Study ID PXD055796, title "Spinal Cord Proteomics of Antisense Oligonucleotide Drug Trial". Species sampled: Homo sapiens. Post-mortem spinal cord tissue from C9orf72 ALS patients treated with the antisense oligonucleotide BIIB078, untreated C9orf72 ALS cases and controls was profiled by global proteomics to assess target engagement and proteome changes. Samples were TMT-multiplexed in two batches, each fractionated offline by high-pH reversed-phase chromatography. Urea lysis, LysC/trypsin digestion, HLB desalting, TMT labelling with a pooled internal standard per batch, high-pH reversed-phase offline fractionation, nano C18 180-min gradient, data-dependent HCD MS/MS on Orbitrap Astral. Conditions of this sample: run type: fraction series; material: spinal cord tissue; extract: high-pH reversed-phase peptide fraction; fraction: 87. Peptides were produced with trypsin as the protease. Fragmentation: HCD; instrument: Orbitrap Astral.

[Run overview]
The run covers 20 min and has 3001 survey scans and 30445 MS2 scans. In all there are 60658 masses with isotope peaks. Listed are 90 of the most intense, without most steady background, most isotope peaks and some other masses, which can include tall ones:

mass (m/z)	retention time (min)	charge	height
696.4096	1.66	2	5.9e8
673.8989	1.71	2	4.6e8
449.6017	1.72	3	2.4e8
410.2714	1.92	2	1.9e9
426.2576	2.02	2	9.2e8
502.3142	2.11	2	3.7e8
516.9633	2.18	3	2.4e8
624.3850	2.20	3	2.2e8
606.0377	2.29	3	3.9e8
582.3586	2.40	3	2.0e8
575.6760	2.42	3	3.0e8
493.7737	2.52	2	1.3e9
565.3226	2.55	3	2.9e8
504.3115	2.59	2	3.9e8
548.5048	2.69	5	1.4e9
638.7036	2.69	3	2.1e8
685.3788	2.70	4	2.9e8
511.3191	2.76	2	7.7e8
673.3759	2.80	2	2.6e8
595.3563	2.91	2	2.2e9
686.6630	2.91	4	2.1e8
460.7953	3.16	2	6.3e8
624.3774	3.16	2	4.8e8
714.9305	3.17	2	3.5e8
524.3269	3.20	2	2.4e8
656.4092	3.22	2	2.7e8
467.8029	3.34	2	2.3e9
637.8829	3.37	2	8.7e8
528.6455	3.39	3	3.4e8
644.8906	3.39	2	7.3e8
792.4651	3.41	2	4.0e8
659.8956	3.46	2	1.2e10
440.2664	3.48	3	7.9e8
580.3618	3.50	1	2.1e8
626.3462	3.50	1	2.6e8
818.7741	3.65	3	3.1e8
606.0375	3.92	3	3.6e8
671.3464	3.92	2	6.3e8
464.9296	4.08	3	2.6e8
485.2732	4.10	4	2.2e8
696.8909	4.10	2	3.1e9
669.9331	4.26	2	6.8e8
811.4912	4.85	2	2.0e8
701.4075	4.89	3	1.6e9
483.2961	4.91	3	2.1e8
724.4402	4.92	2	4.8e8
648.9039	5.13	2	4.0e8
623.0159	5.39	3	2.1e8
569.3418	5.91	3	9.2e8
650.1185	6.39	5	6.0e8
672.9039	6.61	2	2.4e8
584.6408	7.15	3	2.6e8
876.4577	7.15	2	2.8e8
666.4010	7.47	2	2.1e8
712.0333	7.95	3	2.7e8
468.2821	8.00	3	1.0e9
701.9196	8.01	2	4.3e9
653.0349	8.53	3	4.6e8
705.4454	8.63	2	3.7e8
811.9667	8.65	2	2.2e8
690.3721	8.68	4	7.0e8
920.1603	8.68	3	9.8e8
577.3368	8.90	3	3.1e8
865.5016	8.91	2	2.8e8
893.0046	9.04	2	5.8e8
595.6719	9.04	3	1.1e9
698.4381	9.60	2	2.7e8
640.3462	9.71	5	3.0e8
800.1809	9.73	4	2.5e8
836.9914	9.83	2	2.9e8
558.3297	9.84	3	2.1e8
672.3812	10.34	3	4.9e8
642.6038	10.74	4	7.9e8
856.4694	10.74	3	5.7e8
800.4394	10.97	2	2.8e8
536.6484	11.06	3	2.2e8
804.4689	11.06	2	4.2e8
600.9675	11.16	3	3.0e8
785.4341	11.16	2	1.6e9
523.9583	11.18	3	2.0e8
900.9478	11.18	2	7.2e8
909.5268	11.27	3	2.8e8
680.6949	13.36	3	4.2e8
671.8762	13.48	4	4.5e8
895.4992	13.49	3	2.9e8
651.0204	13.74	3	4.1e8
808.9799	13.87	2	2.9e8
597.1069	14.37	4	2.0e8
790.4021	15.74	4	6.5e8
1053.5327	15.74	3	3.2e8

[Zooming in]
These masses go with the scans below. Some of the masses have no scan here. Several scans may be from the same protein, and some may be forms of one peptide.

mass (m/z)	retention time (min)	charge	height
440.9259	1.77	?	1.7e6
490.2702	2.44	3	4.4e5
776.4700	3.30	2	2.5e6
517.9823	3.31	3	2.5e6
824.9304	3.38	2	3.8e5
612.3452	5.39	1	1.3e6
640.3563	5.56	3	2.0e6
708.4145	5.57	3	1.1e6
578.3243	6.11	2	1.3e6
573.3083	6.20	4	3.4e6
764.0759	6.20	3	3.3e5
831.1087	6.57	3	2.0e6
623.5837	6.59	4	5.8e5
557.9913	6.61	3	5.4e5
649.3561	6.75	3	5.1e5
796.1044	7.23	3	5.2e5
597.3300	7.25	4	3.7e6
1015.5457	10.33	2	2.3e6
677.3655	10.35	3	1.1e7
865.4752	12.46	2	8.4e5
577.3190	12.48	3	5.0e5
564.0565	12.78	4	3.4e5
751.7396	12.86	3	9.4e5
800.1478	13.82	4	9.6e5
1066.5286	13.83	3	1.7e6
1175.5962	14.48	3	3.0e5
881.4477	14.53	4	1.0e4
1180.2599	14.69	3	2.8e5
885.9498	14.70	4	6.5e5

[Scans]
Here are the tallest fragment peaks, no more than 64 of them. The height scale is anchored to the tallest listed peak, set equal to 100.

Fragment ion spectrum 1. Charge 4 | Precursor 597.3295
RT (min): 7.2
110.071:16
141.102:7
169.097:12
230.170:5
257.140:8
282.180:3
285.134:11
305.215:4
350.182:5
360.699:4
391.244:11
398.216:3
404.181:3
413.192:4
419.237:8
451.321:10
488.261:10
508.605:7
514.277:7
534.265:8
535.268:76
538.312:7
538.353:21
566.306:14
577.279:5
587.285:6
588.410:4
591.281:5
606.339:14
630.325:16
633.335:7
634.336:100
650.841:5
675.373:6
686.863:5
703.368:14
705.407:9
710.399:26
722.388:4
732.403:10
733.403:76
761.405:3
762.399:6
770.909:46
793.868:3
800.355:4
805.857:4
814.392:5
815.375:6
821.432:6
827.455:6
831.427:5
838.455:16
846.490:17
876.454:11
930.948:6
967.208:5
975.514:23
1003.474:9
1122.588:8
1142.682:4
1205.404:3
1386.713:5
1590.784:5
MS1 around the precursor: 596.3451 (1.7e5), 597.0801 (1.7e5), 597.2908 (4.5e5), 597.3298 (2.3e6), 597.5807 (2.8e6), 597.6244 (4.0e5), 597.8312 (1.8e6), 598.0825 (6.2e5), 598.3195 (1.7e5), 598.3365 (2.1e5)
Best hit: [TMTpro]-DDVVLPALHFHQGDSK[TMTpro] 99%
Annotation: {"451.321": "y1", "538.353": "y2", "710.399": "y4", "838.455": "y5", "975.514": "y6", "488.261": "y6++", "1122.588": "y7", "630.325": "y8++", "686.863": "y9++", "722.388": "y10++", "770.909": "y11++", "514.277": "y11+++", "827.455": "y12++", "535.268": "b2", "634.336": "b3", "733.403": "b4", "846.490": "b5", "821.432": "y5-NH3", "762.399": "y11-NH3++", "606.339": "a3", "705.407": "a4", "141.102": "internal-PA-CO", "169.097": "internal-PA", "257.140": "internal-HF-CO", "282.180": "internal-LPA", "285.134": "internal-HF", "398.216": "internal-LHF", "413.192": "internal-FHQ", "419.237": "internal-PALH", "566.306": "internal-PALHF", "703.368": "internal-PALHFH", "110.071": "Imm-H", "305.215": "tag ion"}

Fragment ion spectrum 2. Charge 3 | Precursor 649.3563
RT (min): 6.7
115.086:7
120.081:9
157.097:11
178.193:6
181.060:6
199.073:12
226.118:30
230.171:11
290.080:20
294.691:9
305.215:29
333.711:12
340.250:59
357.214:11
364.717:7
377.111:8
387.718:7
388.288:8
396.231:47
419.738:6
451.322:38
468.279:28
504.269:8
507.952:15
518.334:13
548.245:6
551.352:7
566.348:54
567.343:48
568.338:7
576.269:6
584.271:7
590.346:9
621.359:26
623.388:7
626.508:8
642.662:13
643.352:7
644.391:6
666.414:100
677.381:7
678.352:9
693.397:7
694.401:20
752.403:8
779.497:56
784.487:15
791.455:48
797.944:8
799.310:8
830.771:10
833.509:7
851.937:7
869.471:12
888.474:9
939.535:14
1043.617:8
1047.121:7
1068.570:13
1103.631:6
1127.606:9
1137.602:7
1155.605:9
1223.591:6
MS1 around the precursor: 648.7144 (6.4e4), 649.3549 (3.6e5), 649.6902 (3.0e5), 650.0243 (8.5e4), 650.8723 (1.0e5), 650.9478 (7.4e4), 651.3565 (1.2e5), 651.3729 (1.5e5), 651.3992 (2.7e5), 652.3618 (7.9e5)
Best hit: [TMTpro]-YVVLC[Carbamidomethyl]ESPQDK[TMTpro] 99%
Annotation: {"451.322": "y1", "566.348": "y2", "694.401": "y3", "791.455": "y4", "396.231": "y4++", "504.269": "y6++", "468.279": "b1", "567.343": "b2", "666.414": "b3", "779.497": "b4", "939.535": "b5", "1068.570": "b6", "1155.605": "b7", "677.381": "y3-NH3", "387.718": "y4-NH3++", "1137.602": "b7-H2O", "1127.606": "a7", "643.352": "p-H2O+++", "226.118": "internal-PQ", "290.080": "internal-C[Carbamidomethyl]E", "377.111": "internal-C[Carbamidomethyl]ES", "305.215": "tag ion"}

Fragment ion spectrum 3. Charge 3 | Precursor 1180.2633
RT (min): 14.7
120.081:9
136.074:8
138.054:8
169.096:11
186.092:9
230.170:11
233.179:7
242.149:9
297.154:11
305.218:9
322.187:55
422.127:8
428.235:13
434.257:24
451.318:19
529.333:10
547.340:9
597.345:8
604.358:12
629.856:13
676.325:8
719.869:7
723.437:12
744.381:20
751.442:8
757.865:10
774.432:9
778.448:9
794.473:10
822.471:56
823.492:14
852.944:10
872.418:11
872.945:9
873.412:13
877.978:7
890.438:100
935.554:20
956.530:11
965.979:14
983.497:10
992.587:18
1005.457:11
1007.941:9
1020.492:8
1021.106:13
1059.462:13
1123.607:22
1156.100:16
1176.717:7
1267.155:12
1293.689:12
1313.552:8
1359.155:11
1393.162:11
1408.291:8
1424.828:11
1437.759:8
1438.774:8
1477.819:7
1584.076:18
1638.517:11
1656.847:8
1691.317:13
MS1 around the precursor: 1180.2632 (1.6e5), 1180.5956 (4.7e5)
Best hit: [TMTpro]-EIGFAIGMPVC[Carbamidomethyl]EFDMVK[TMTpro]DPEVQDFR isolated at M+1 99%
Annotation: {"322.187": "y2", "890.438": "y7", "1005.457": "y8", "1437.759": "y9", "434.257": "b1", "547.340": "b2", "604.358": "b3", "751.442": "b4", "822.471": "b5", "935.554": "b6", "992.587": "b7", "1123.607": "b8", "1267.155": "b17++", "872.418": "y7-H2O", "873.412": "y7-NH3", "529.333": "b2-H2O", "723.437": "a4", "794.473": "a5", "242.149": "internal-AIG", "774.432": "internal-K[TMTpro]DPE", "778.448": "internal-DMVK[TMTpro]", "120.081": "Imm-F", "1438.774": "y9 isotope"}

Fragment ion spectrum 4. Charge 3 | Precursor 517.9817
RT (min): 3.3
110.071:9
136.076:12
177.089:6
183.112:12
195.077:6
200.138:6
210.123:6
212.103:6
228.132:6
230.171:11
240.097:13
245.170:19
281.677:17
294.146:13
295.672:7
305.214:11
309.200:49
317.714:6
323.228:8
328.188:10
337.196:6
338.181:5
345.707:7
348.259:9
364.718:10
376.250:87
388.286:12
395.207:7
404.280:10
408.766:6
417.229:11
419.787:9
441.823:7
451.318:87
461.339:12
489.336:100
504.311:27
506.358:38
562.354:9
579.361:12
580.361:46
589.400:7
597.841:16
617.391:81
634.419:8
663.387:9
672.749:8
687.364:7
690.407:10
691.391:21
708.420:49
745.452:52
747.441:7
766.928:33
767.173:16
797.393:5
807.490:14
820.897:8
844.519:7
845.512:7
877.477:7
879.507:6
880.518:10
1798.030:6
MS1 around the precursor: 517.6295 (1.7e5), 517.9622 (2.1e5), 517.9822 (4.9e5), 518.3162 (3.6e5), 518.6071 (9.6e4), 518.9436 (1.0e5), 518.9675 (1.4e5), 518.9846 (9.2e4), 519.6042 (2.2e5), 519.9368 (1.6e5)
Best hit: [TMTpro]-ALQQVQEK[TMTpro] 99%
Annotation: {"451.318": "y1", "580.361": "y2", "708.420": "y3", "807.490": "y4", "376.250": "b1", "489.336": "b2", "617.391": "b3", "745.452": "b4", "844.519": "b5", "562.354": "y2-H2O", "281.677": "y2-H2O++", "690.407": "y3-H2O", "691.391": "y3-NH3", "345.707": "y3-H2O++", "348.259": "a1", "461.339": "a2", "589.400": "a3", "200.138": "internal-QV-CO", "228.132": "internal-QV", "305.214": "tag ion"}

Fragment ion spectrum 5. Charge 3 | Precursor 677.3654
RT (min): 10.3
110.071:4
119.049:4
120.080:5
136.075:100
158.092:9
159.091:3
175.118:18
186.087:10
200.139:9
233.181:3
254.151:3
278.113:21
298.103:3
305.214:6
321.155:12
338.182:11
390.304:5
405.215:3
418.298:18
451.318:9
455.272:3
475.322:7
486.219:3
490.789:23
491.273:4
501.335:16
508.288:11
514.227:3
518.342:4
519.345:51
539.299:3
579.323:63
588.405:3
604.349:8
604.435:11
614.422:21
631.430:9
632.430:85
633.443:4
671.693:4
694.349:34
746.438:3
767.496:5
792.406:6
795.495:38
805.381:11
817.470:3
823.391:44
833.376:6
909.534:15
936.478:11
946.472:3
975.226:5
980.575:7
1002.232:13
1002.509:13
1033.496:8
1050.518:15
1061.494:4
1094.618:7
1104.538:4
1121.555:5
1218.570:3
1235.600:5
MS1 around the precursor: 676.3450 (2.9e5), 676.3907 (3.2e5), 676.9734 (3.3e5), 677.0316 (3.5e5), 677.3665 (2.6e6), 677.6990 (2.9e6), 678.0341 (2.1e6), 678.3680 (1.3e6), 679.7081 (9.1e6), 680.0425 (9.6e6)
Best hit: [TMTpro]-LTIYNANIEDAGIYR 99%
Annotation: {"175.118": "y1", "338.182": "y2", "508.288": "y4", "579.323": "y5", "694.349": "y6", "823.391": "y7", "936.478": "y8", "1050.518": "y9", "1121.555": "y10", "1235.600": "y11", "418.298": "b1", "519.345": "b2", "632.430": "b3", "795.495": "b4", "909.534": "b5", "980.575": "b6", "1094.618": "b7", "158.092": "y1-NH3", "321.155": "y2-NH3", "805.381": "y7-H2O", "1033.496": "y9-NH3", "1104.538": "y10-NH3", "1218.570": "y11-NH3", "501.335": "b2-H2O", "614.422": "b3-H2O", "390.304": "a1", "604.435": "a3", "767.496": "a4", "671.693": "p-NH3+++", "186.087": "internal-NA", "278.113": "internal-YN", "405.215": "internal-AGIY", "136.075": "Imm-Y", "305.214": "tag ion"}

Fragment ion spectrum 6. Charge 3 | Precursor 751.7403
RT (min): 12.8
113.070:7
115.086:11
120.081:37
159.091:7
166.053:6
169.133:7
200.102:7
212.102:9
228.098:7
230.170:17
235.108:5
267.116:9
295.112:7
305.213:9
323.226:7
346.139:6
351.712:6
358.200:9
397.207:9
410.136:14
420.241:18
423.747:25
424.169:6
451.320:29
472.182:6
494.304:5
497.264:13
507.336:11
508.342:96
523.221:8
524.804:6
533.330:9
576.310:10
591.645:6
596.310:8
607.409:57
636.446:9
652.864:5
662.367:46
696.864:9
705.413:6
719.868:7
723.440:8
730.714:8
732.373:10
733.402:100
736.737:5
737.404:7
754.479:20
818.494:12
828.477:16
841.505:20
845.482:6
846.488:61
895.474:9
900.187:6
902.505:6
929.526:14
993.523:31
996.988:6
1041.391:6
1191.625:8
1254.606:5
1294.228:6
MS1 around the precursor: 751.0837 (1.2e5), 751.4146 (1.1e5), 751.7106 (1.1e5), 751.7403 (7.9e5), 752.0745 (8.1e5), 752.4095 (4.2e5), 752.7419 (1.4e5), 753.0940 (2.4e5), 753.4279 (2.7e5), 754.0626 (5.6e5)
Best hit: [TMTpro]-DLEALM[Oxidation]FDRSFVGK[TMTpro] isolated at M+1 90%
Annotation: {"451.320": "y1", "508.342": "y2", "607.409": "y3", "754.479": "y4", "841.505": "y5", "420.241": "b1", "533.330": "b2", "662.367": "b3", "733.402": "b4", "846.488": "b5", "993.523": "b6", "828.477": "b5-H2O", "929.526": "b6-CH4SO", "1191.625": "b8-CH4SO", "705.413": "a4", "818.494": "a5", "235.108": "internal-SF", "267.116": "internal-M[Oxidation]F-CO", "295.112": "internal-M[Oxidation]F", "410.136": "internal-M[Oxidation]FD", "523.221": "internal-LM[Oxidation]FD", "120.081": "Imm-F", "305.213": "tag ion"}

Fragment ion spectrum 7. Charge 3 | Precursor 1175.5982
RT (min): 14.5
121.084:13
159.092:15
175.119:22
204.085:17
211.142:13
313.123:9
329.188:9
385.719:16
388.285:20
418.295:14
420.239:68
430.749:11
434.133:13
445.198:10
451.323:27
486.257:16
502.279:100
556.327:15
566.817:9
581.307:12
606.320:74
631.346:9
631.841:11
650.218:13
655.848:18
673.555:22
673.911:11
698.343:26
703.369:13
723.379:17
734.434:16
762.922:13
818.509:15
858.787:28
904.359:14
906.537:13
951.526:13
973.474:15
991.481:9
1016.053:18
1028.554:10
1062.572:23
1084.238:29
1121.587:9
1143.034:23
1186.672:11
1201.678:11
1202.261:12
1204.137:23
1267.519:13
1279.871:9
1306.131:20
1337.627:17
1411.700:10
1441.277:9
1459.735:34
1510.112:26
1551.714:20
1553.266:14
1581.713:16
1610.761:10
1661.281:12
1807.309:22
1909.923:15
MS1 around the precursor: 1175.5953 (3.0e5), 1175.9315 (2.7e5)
Best hit: [TMTpro]-DWPPIK[TMTpro]PEQAMELLDC[Carbamidomethyl]NYPDPMVR isolated at M+2 85%; else anything else 15%
Annotation: {"175.119": "y1", "502.279": "y4", "991.481": "y8", "420.239": "b1", "606.320": "b2", "703.369": "b3", "951.526": "b11++", "1016.053": "b12++", "973.474": "y8-H2O", "159.092": "Imm-W"}

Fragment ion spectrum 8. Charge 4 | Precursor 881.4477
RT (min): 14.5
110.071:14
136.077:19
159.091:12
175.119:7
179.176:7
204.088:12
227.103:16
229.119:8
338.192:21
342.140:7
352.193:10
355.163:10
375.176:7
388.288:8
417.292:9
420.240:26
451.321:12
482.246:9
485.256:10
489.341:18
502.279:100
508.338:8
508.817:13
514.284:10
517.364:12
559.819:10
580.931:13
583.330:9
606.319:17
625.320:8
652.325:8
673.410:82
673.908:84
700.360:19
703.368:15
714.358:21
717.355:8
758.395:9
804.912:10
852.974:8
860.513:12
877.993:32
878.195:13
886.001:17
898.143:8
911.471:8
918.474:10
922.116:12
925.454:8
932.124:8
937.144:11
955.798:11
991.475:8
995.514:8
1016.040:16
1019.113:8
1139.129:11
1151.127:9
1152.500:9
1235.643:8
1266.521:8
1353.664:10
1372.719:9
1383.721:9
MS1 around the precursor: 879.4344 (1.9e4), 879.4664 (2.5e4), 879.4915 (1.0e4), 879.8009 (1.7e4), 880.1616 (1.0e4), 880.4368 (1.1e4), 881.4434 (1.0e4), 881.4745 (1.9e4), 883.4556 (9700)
Best hit: [TMTpro]-DWPPIK[TMTpro]PEQAMELLDC[Carbamidomethyl]NYPDPMVR 90%
Annotation: {"175.119": "y1", "502.279": "y4", "714.358": "y6", "991.475": "y8", "1266.521": "y10", "420.240": "b1", "606.319": "b2", "703.368": "b3", "673.410": "b6++", "886.001": "b10++", "1016.040": "b12++", "485.256": "y4-NH3", "1353.664": "y20-NH3++", "355.163": "internal-PEQ", "136.077": "Imm-Y", "159.091": "Imm-W", "673.908": "b6++ isotope"}

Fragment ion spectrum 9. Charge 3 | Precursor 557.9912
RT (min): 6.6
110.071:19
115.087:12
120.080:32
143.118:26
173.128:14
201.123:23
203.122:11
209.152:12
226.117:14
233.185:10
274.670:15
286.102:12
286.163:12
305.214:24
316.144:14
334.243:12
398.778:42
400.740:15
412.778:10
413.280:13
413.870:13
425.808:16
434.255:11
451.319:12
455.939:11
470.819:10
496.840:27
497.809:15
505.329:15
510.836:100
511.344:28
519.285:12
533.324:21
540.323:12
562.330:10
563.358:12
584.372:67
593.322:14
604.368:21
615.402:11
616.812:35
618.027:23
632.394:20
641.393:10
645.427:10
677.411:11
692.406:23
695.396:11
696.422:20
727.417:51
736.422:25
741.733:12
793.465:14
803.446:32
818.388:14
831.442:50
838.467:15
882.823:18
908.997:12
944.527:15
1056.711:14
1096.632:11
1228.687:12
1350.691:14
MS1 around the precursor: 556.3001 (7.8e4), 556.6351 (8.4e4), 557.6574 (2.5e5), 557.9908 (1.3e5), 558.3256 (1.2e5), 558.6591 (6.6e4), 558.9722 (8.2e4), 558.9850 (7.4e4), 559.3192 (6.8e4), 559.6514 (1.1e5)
Best hit: [TMTpro]-EVVSPQEFK[TMTpro] isolated at M+1 35%; else anything else 65%
Annotation: {"451.319": "y1", "727.417": "y3", "434.255": "b1", "533.324": "b2", "632.394": "b3", "944.527": "b6", "838.467": "y4-NH3", "505.329": "a2", "120.080": "Imm-F", "305.214": "tag ion"}

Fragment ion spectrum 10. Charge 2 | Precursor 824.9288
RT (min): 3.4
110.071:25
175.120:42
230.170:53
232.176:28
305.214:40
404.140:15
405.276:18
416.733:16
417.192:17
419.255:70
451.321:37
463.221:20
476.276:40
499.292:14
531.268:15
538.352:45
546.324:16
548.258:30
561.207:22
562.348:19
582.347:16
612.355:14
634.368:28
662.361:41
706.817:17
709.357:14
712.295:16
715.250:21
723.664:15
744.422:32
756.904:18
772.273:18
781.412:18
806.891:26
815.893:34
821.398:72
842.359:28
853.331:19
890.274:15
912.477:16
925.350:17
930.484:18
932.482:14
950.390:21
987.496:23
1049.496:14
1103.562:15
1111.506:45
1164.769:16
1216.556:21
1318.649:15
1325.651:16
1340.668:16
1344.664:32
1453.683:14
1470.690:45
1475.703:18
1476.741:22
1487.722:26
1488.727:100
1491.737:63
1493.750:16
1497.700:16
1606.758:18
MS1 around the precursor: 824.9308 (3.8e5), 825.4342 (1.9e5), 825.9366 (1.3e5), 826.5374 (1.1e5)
Best hit: [TMTpro]-NGWGYNDSK[TMTpro] 99%
Annotation: {"451.321": "y1", "538.352": "y2", "930.484": "y5", "987.496": "y6", "419.255": "b1", "476.276": "b2", "662.361": "b3", "1111.506": "b7", "912.477": "y5-H2O", "634.368": "a3", "305.214": "tag ion"}

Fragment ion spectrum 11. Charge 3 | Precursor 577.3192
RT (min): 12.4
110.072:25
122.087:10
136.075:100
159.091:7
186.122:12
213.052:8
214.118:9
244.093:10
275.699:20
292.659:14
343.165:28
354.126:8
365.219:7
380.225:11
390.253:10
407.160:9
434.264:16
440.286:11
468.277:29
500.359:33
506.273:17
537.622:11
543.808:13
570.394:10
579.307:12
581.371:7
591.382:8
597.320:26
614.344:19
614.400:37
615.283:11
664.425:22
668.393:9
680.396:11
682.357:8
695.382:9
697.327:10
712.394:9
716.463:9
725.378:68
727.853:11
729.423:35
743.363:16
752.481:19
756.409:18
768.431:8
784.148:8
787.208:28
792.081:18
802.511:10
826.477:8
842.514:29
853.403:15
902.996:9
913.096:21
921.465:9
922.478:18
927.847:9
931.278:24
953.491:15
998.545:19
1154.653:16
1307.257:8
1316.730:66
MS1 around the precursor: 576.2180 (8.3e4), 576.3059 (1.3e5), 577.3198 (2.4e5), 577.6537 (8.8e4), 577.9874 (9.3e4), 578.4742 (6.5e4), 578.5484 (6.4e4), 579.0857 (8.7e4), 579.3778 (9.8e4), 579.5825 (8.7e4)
Best hit: [TMTpro]-YEQYLDNLLVR 99%
Annotation: {"500.359": "y4", "614.400": "y5", "729.423": "y6", "365.219": "y6++", "842.514": "y7", "468.277": "b1", "597.320": "b2", "725.378": "b3", "712.394": "y6-NH3", "579.307": "b2-H2O", "440.286": "a1", "136.075": "Imm-Y"}

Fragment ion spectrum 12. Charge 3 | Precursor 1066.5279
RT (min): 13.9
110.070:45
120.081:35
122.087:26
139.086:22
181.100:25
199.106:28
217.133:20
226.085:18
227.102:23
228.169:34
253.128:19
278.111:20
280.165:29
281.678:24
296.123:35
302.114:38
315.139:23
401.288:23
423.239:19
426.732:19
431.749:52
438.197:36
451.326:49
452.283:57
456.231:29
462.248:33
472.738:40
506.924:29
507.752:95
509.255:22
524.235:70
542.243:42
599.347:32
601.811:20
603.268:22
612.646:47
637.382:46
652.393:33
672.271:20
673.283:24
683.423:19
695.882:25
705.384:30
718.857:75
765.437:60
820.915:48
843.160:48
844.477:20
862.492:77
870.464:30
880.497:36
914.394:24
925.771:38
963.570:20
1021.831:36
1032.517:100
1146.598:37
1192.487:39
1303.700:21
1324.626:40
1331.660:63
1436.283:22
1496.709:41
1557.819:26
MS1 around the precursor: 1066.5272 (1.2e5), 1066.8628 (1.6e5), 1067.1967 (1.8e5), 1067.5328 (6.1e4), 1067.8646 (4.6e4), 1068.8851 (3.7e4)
Best hit: [TMTpro]-FFTC[Carbamidomethyl]TAIGEPESIDWYNPQGEK[TMTpro] 90%
Annotation: {"451.326": "y1", "637.382": "y3", "765.437": "y4", "862.492": "y5", "431.749": "y5++", "820.915": "y11++", "452.283": "b1", "599.347": "b2", "1032.517": "b6", "1331.660": "b9", "281.678": "y2-H2O++", "844.477": "y5-H2O", "423.239": "y5-NH3++", "542.243": "internal-PESID", "120.081": "Imm-F"}

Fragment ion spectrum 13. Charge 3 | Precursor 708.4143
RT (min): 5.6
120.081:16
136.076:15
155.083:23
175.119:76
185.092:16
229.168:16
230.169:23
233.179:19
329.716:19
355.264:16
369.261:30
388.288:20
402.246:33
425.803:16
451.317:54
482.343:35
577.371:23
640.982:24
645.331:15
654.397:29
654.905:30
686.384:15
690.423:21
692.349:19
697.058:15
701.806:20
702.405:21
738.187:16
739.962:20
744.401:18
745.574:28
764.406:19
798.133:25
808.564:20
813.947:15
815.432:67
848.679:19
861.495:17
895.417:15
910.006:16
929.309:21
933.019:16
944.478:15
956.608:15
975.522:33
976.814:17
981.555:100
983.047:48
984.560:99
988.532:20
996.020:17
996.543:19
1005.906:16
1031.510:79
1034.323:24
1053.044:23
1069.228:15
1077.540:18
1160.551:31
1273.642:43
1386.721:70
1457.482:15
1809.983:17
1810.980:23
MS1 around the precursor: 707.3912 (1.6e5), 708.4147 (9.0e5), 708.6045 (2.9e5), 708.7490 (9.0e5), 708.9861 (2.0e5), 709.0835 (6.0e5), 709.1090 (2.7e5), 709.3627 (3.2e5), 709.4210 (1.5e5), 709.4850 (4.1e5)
Best hit: [TMTpro]-K[TMTpro]LLESEAVNENLR 99%
Annotation: {"175.119": "y1", "402.246": "y3", "645.331": "y5", "744.401": "y6", "815.432": "y7", "944.478": "y8", "1031.510": "y9", "1160.551": "y10", "1273.642": "y11", "1386.721": "y12", "369.261": "b1++", "425.803": "b2++", "482.343": "b3++", "654.905": "b6++", "690.423": "b7++", "739.962": "b8++", "861.495": "b10++", "910.006": "b11-NH3++", "702.405": "p-H2O+++"}

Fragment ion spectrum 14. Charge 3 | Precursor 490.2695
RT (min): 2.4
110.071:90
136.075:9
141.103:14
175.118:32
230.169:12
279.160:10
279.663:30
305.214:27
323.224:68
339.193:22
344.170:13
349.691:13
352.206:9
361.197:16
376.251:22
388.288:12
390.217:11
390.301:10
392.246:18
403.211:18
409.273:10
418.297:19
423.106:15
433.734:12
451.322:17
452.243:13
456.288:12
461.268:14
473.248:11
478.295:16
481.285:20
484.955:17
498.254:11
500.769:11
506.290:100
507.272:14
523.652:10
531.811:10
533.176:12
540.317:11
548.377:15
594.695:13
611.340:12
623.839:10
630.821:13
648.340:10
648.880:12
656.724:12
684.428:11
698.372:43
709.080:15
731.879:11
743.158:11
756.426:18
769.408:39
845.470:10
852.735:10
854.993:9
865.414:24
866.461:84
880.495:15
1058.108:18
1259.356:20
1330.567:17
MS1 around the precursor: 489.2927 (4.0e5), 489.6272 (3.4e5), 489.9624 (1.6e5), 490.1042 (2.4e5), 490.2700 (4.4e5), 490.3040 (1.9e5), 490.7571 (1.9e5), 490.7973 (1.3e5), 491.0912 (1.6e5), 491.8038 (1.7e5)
Best hit: [TMTpro]-SNPPASIHWR 99%
Annotation: {"175.118": "y1", "361.197": "y2", "498.254": "y3", "611.340": "y4", "698.372": "y5", "349.691": "y5++", "769.408": "y6", "866.461": "y7", "433.734": "y7++", "392.246": "b1", "506.290": "b2", "344.170": "y2-NH3", "478.295": "a2", "110.071": "Imm-H", "305.214": "tag ion"}

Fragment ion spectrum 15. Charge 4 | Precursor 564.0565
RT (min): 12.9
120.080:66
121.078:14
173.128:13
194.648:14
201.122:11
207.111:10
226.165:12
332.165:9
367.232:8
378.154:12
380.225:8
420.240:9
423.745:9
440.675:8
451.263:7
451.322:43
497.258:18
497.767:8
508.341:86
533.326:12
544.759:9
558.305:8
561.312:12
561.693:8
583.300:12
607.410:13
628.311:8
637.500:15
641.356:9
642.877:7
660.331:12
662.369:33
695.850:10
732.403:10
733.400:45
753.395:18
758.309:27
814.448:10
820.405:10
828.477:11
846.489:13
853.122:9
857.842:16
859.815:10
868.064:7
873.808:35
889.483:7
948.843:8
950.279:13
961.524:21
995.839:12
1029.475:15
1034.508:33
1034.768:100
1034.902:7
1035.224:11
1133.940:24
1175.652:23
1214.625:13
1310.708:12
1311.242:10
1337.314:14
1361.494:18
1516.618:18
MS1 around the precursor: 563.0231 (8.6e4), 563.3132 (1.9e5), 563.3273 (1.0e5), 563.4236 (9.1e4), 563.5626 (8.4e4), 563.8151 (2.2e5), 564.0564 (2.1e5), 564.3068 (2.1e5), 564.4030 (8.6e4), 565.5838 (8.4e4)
Best hit: [TMTpro]-DLEALM[Oxidation]FDRSFVGK[TMTpro] isolated at M+1 90%
Annotation: {"451.322": "y1", "226.165": "y1++", "508.341": "y2", "607.410": "y3", "420.240": "b1", "533.326": "b2", "662.369": "b3", "733.400": "b4", "846.489": "b5", "828.477": "b5-H2O", "332.165": "internal-ALM[Oxidation]", "120.080": "Imm-F"}

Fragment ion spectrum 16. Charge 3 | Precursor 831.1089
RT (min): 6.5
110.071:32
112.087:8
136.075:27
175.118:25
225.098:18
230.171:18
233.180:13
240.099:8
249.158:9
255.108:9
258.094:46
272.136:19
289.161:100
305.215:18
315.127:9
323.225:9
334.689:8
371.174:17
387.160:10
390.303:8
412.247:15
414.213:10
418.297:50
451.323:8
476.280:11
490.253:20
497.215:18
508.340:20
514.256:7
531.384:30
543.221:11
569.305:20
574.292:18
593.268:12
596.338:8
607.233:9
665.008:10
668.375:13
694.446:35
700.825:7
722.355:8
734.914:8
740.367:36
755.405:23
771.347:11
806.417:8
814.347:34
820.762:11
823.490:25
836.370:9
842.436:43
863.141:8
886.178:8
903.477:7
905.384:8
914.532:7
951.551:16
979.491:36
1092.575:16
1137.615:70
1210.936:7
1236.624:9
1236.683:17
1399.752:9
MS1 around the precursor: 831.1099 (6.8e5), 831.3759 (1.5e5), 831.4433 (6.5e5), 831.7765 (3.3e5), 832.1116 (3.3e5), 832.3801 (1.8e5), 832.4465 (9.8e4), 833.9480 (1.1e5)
Best hit: [TMTpro]-IIYEQEGVYIHSSC[Carbamidomethyl]GK[TMTpro] 99%
Annotation: {"451.323": "y1", "508.340": "y2", "668.375": "y3", "334.689": "y3++", "755.405": "y4", "842.436": "y5", "979.491": "y6", "490.253": "y6++", "1092.575": "y7", "418.297": "b1", "531.384": "b2", "694.446": "b3", "823.490": "b4", "951.551": "b5", "1137.615": "b7", "1236.683": "b8", "1399.752": "b9", "903.477": "b13-H2O++", "390.303": "a1", "225.098": "internal-HS", "414.213": "internal-YIH", "110.071": "Imm-H", "136.075": "Imm-Y", "305.215": "tag ion"}

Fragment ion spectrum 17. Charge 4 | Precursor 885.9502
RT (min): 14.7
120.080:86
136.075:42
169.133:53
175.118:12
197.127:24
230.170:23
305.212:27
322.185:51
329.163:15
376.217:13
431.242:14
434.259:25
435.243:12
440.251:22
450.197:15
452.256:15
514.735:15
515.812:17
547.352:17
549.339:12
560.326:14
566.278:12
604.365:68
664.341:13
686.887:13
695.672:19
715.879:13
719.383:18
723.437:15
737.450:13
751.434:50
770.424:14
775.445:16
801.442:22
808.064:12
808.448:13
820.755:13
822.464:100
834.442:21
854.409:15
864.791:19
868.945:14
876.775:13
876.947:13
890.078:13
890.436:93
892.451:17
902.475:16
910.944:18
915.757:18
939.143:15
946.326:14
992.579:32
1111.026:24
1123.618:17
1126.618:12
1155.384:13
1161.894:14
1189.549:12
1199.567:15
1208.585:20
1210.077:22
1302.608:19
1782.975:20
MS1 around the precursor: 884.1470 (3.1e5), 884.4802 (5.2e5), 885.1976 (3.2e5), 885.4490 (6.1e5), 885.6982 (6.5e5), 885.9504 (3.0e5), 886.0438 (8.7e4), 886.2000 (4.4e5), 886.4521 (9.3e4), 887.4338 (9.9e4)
Best hit: [TMTpro]-EIGFAIGMPVC[Carbamidomethyl]EFDMVK[TMTpro]DPEVQDFR isolated at M+3 99%
Annotation: {"175.118": "y1", "322.185": "y2", "664.341": "y5", "890.436": "y7", "719.383": "y9++", "834.442": "y11++", "434.259": "b1", "547.352": "b2", "604.365": "b3", "751.434": "b4", "822.464": "b5", "992.579": "b7", "1123.618": "b8", "1199.567": "y17-NH3++", "723.437": "a4", "169.133": "internal-PV-CO", "197.127": "internal-PV", "120.080": "Imm-F", "305.212": "tag ion"}

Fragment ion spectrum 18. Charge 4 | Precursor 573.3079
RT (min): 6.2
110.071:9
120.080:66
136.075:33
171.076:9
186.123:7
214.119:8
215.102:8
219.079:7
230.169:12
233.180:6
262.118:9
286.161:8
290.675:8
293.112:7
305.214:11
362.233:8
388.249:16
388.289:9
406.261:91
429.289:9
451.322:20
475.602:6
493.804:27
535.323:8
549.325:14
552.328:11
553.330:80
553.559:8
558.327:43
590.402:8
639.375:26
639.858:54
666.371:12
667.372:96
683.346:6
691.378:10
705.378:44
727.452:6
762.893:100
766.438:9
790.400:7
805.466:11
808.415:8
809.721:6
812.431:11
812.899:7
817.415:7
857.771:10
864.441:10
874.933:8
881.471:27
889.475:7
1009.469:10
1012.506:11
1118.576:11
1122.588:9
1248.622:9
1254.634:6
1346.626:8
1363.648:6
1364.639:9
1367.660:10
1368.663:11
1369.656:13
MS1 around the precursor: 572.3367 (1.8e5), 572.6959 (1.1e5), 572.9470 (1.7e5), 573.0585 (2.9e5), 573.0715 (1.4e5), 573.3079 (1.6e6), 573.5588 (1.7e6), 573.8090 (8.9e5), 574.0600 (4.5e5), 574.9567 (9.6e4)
Best hit: [TMTpro]-TFNVDMYEEIHRK[TMTpro] 99%
Annotation: {"451.322": "y1", "429.289": "y4++", "493.804": "y5++", "558.327": "y6++", "639.858": "y7++", "705.378": "y8++", "762.893": "y9++", "812.431": "y10++", "406.261": "b1", "553.330": "b2", "667.372": "b3", "766.438": "b4", "881.471": "b5", "1012.506": "b6", "727.452": "y3-NH3", "549.325": "y6-H2O++", "535.323": "b2-H2O", "864.441": "b5-NH3", "639.375": "a3", "186.123": "internal-NV-CO", "214.119": "internal-NV", "215.102": "internal-VD", "262.118": "internal-FN", "293.112": "internal-YE", "110.071": "Imm-H", "120.080": "Imm-F", "136.075": "Imm-Y", "305.214": "tag ion"}

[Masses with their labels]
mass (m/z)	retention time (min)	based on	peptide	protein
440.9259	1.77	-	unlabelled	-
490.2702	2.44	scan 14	[TMTpro]-SNPPASIHWR	NCAM2
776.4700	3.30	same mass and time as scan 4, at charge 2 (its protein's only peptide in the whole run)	[TMTpro]-ALQQVQEK[TMTpro]	NUMA1 (rests on one peptide)
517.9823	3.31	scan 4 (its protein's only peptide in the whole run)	[TMTpro]-ALQQVQEK[TMTpro]	NUMA1 (rests on one peptide)
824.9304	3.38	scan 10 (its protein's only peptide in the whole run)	[TMTpro]-NGWGYNDSK[TMTpro]	AGPS (rests on one peptide)
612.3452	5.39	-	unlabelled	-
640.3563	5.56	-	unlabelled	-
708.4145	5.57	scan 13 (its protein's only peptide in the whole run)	[TMTpro]-K[TMTpro]LLESEAVNENLR	KIF21A (rests on one peptide)
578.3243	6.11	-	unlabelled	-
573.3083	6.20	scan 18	[TMTpro]-TFNVDMYEEIHRK[TMTpro]	GPS1
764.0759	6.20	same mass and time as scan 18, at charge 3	[TMTpro]-TFNVDMYEEIHRK[TMTpro]	GPS1
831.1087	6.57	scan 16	[TMTpro]-IIYEQEGVYIHSSC[Carbamidomethyl]GK[TMTpro]	TBC1D15
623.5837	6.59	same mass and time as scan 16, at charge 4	[TMTpro]-IIYEQEGVYIHSSC[Carbamidomethyl]GK[TMTpro]	TBC1D15
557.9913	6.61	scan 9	[TMTpro]-EVVSPQEFK[TMTpro] isolated at M+1 (only a guess)	NCAM2, if the peptide is right
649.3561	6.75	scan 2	[TMTpro]-YVVLC[Carbamidomethyl]ESPQDK[TMTpro]	TBC1D15
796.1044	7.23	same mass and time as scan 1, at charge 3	[TMTpro]-DDVVLPALHFHQGDSK[TMTpro]	TBC1D15
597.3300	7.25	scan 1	[TMTpro]-DDVVLPALHFHQGDSK[TMTpro]	TBC1D15
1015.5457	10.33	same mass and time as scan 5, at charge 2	[TMTpro]-LTIYNANIEDAGIYR	NCAM2
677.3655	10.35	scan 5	[TMTpro]-LTIYNANIEDAGIYR	NCAM2
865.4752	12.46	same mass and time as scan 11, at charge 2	[TMTpro]-YEQYLDNLLVR	PIK3CA
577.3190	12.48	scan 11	[TMTpro]-YEQYLDNLLVR	PIK3CA
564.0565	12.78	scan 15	[TMTpro]-DLEALM[Oxidation]FDRSFVGK[TMTpro] isolated at M+1	PGM1
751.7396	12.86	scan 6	[TMTpro]-DLEALM[Oxidation]FDRSFVGK[TMTpro] isolated at M+1	PGM1
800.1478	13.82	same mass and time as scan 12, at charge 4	[TMTpro]-FFTC[Carbamidomethyl]TAIGEPESIDWYNPQGEK[TMTpro]	NCAM2
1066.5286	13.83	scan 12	[TMTpro]-FFTC[Carbamidomethyl]TAIGEPESIDWYNPQGEK[TMTpro]	NCAM2
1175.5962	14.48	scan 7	[TMTpro]-DWPPIK[TMTpro]PEQAMELLDC[Carbamidomethyl]NYPDPMVR isolated at M+2	PIK3CA
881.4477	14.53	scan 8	[TMTpro]-DWPPIK[TMTpro]PEQAMELLDC[Carbamidomethyl]NYPDPMVR	PIK3CA
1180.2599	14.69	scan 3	[TMTpro]-EIGFAIGMPVC[Carbamidomethyl]EFDMVK[TMTpro]DPEVQDFR isolated at M+1	PIK3CA
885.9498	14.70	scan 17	[TMTpro]-EIGFAIGMPVC[Carbamidomethyl]EFDMVK[TMTpro]DPEVQDFR isolated at M+3	PIK3CA

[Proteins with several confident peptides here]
- Scans 1, 2 and 16: 3 peptides of TBC1 domain family member 15 (TBC1D15, Q8TC07). These scans cover residues 11-26, 156-171 and 180-190 of its 691 residues.
- Scans 3, 7, 8, 11 and 17: 3 peptides of Phosphatidylinositol 4,5-bisphosphate 3-kinase catalytic subunit alpha isoform (PIK3CA, P42336). These scans cover residues 116-140, 589-612 and 641-651 of its 1068 residues.
- Scans 5, 12 and 14: 3 peptides of Neural cell adhesion molecule 2 (NCAM2, O15394). These scans cover residues 39-60, 78-92 and 426-435 of its 837 residues. Scan 9 may belong here too.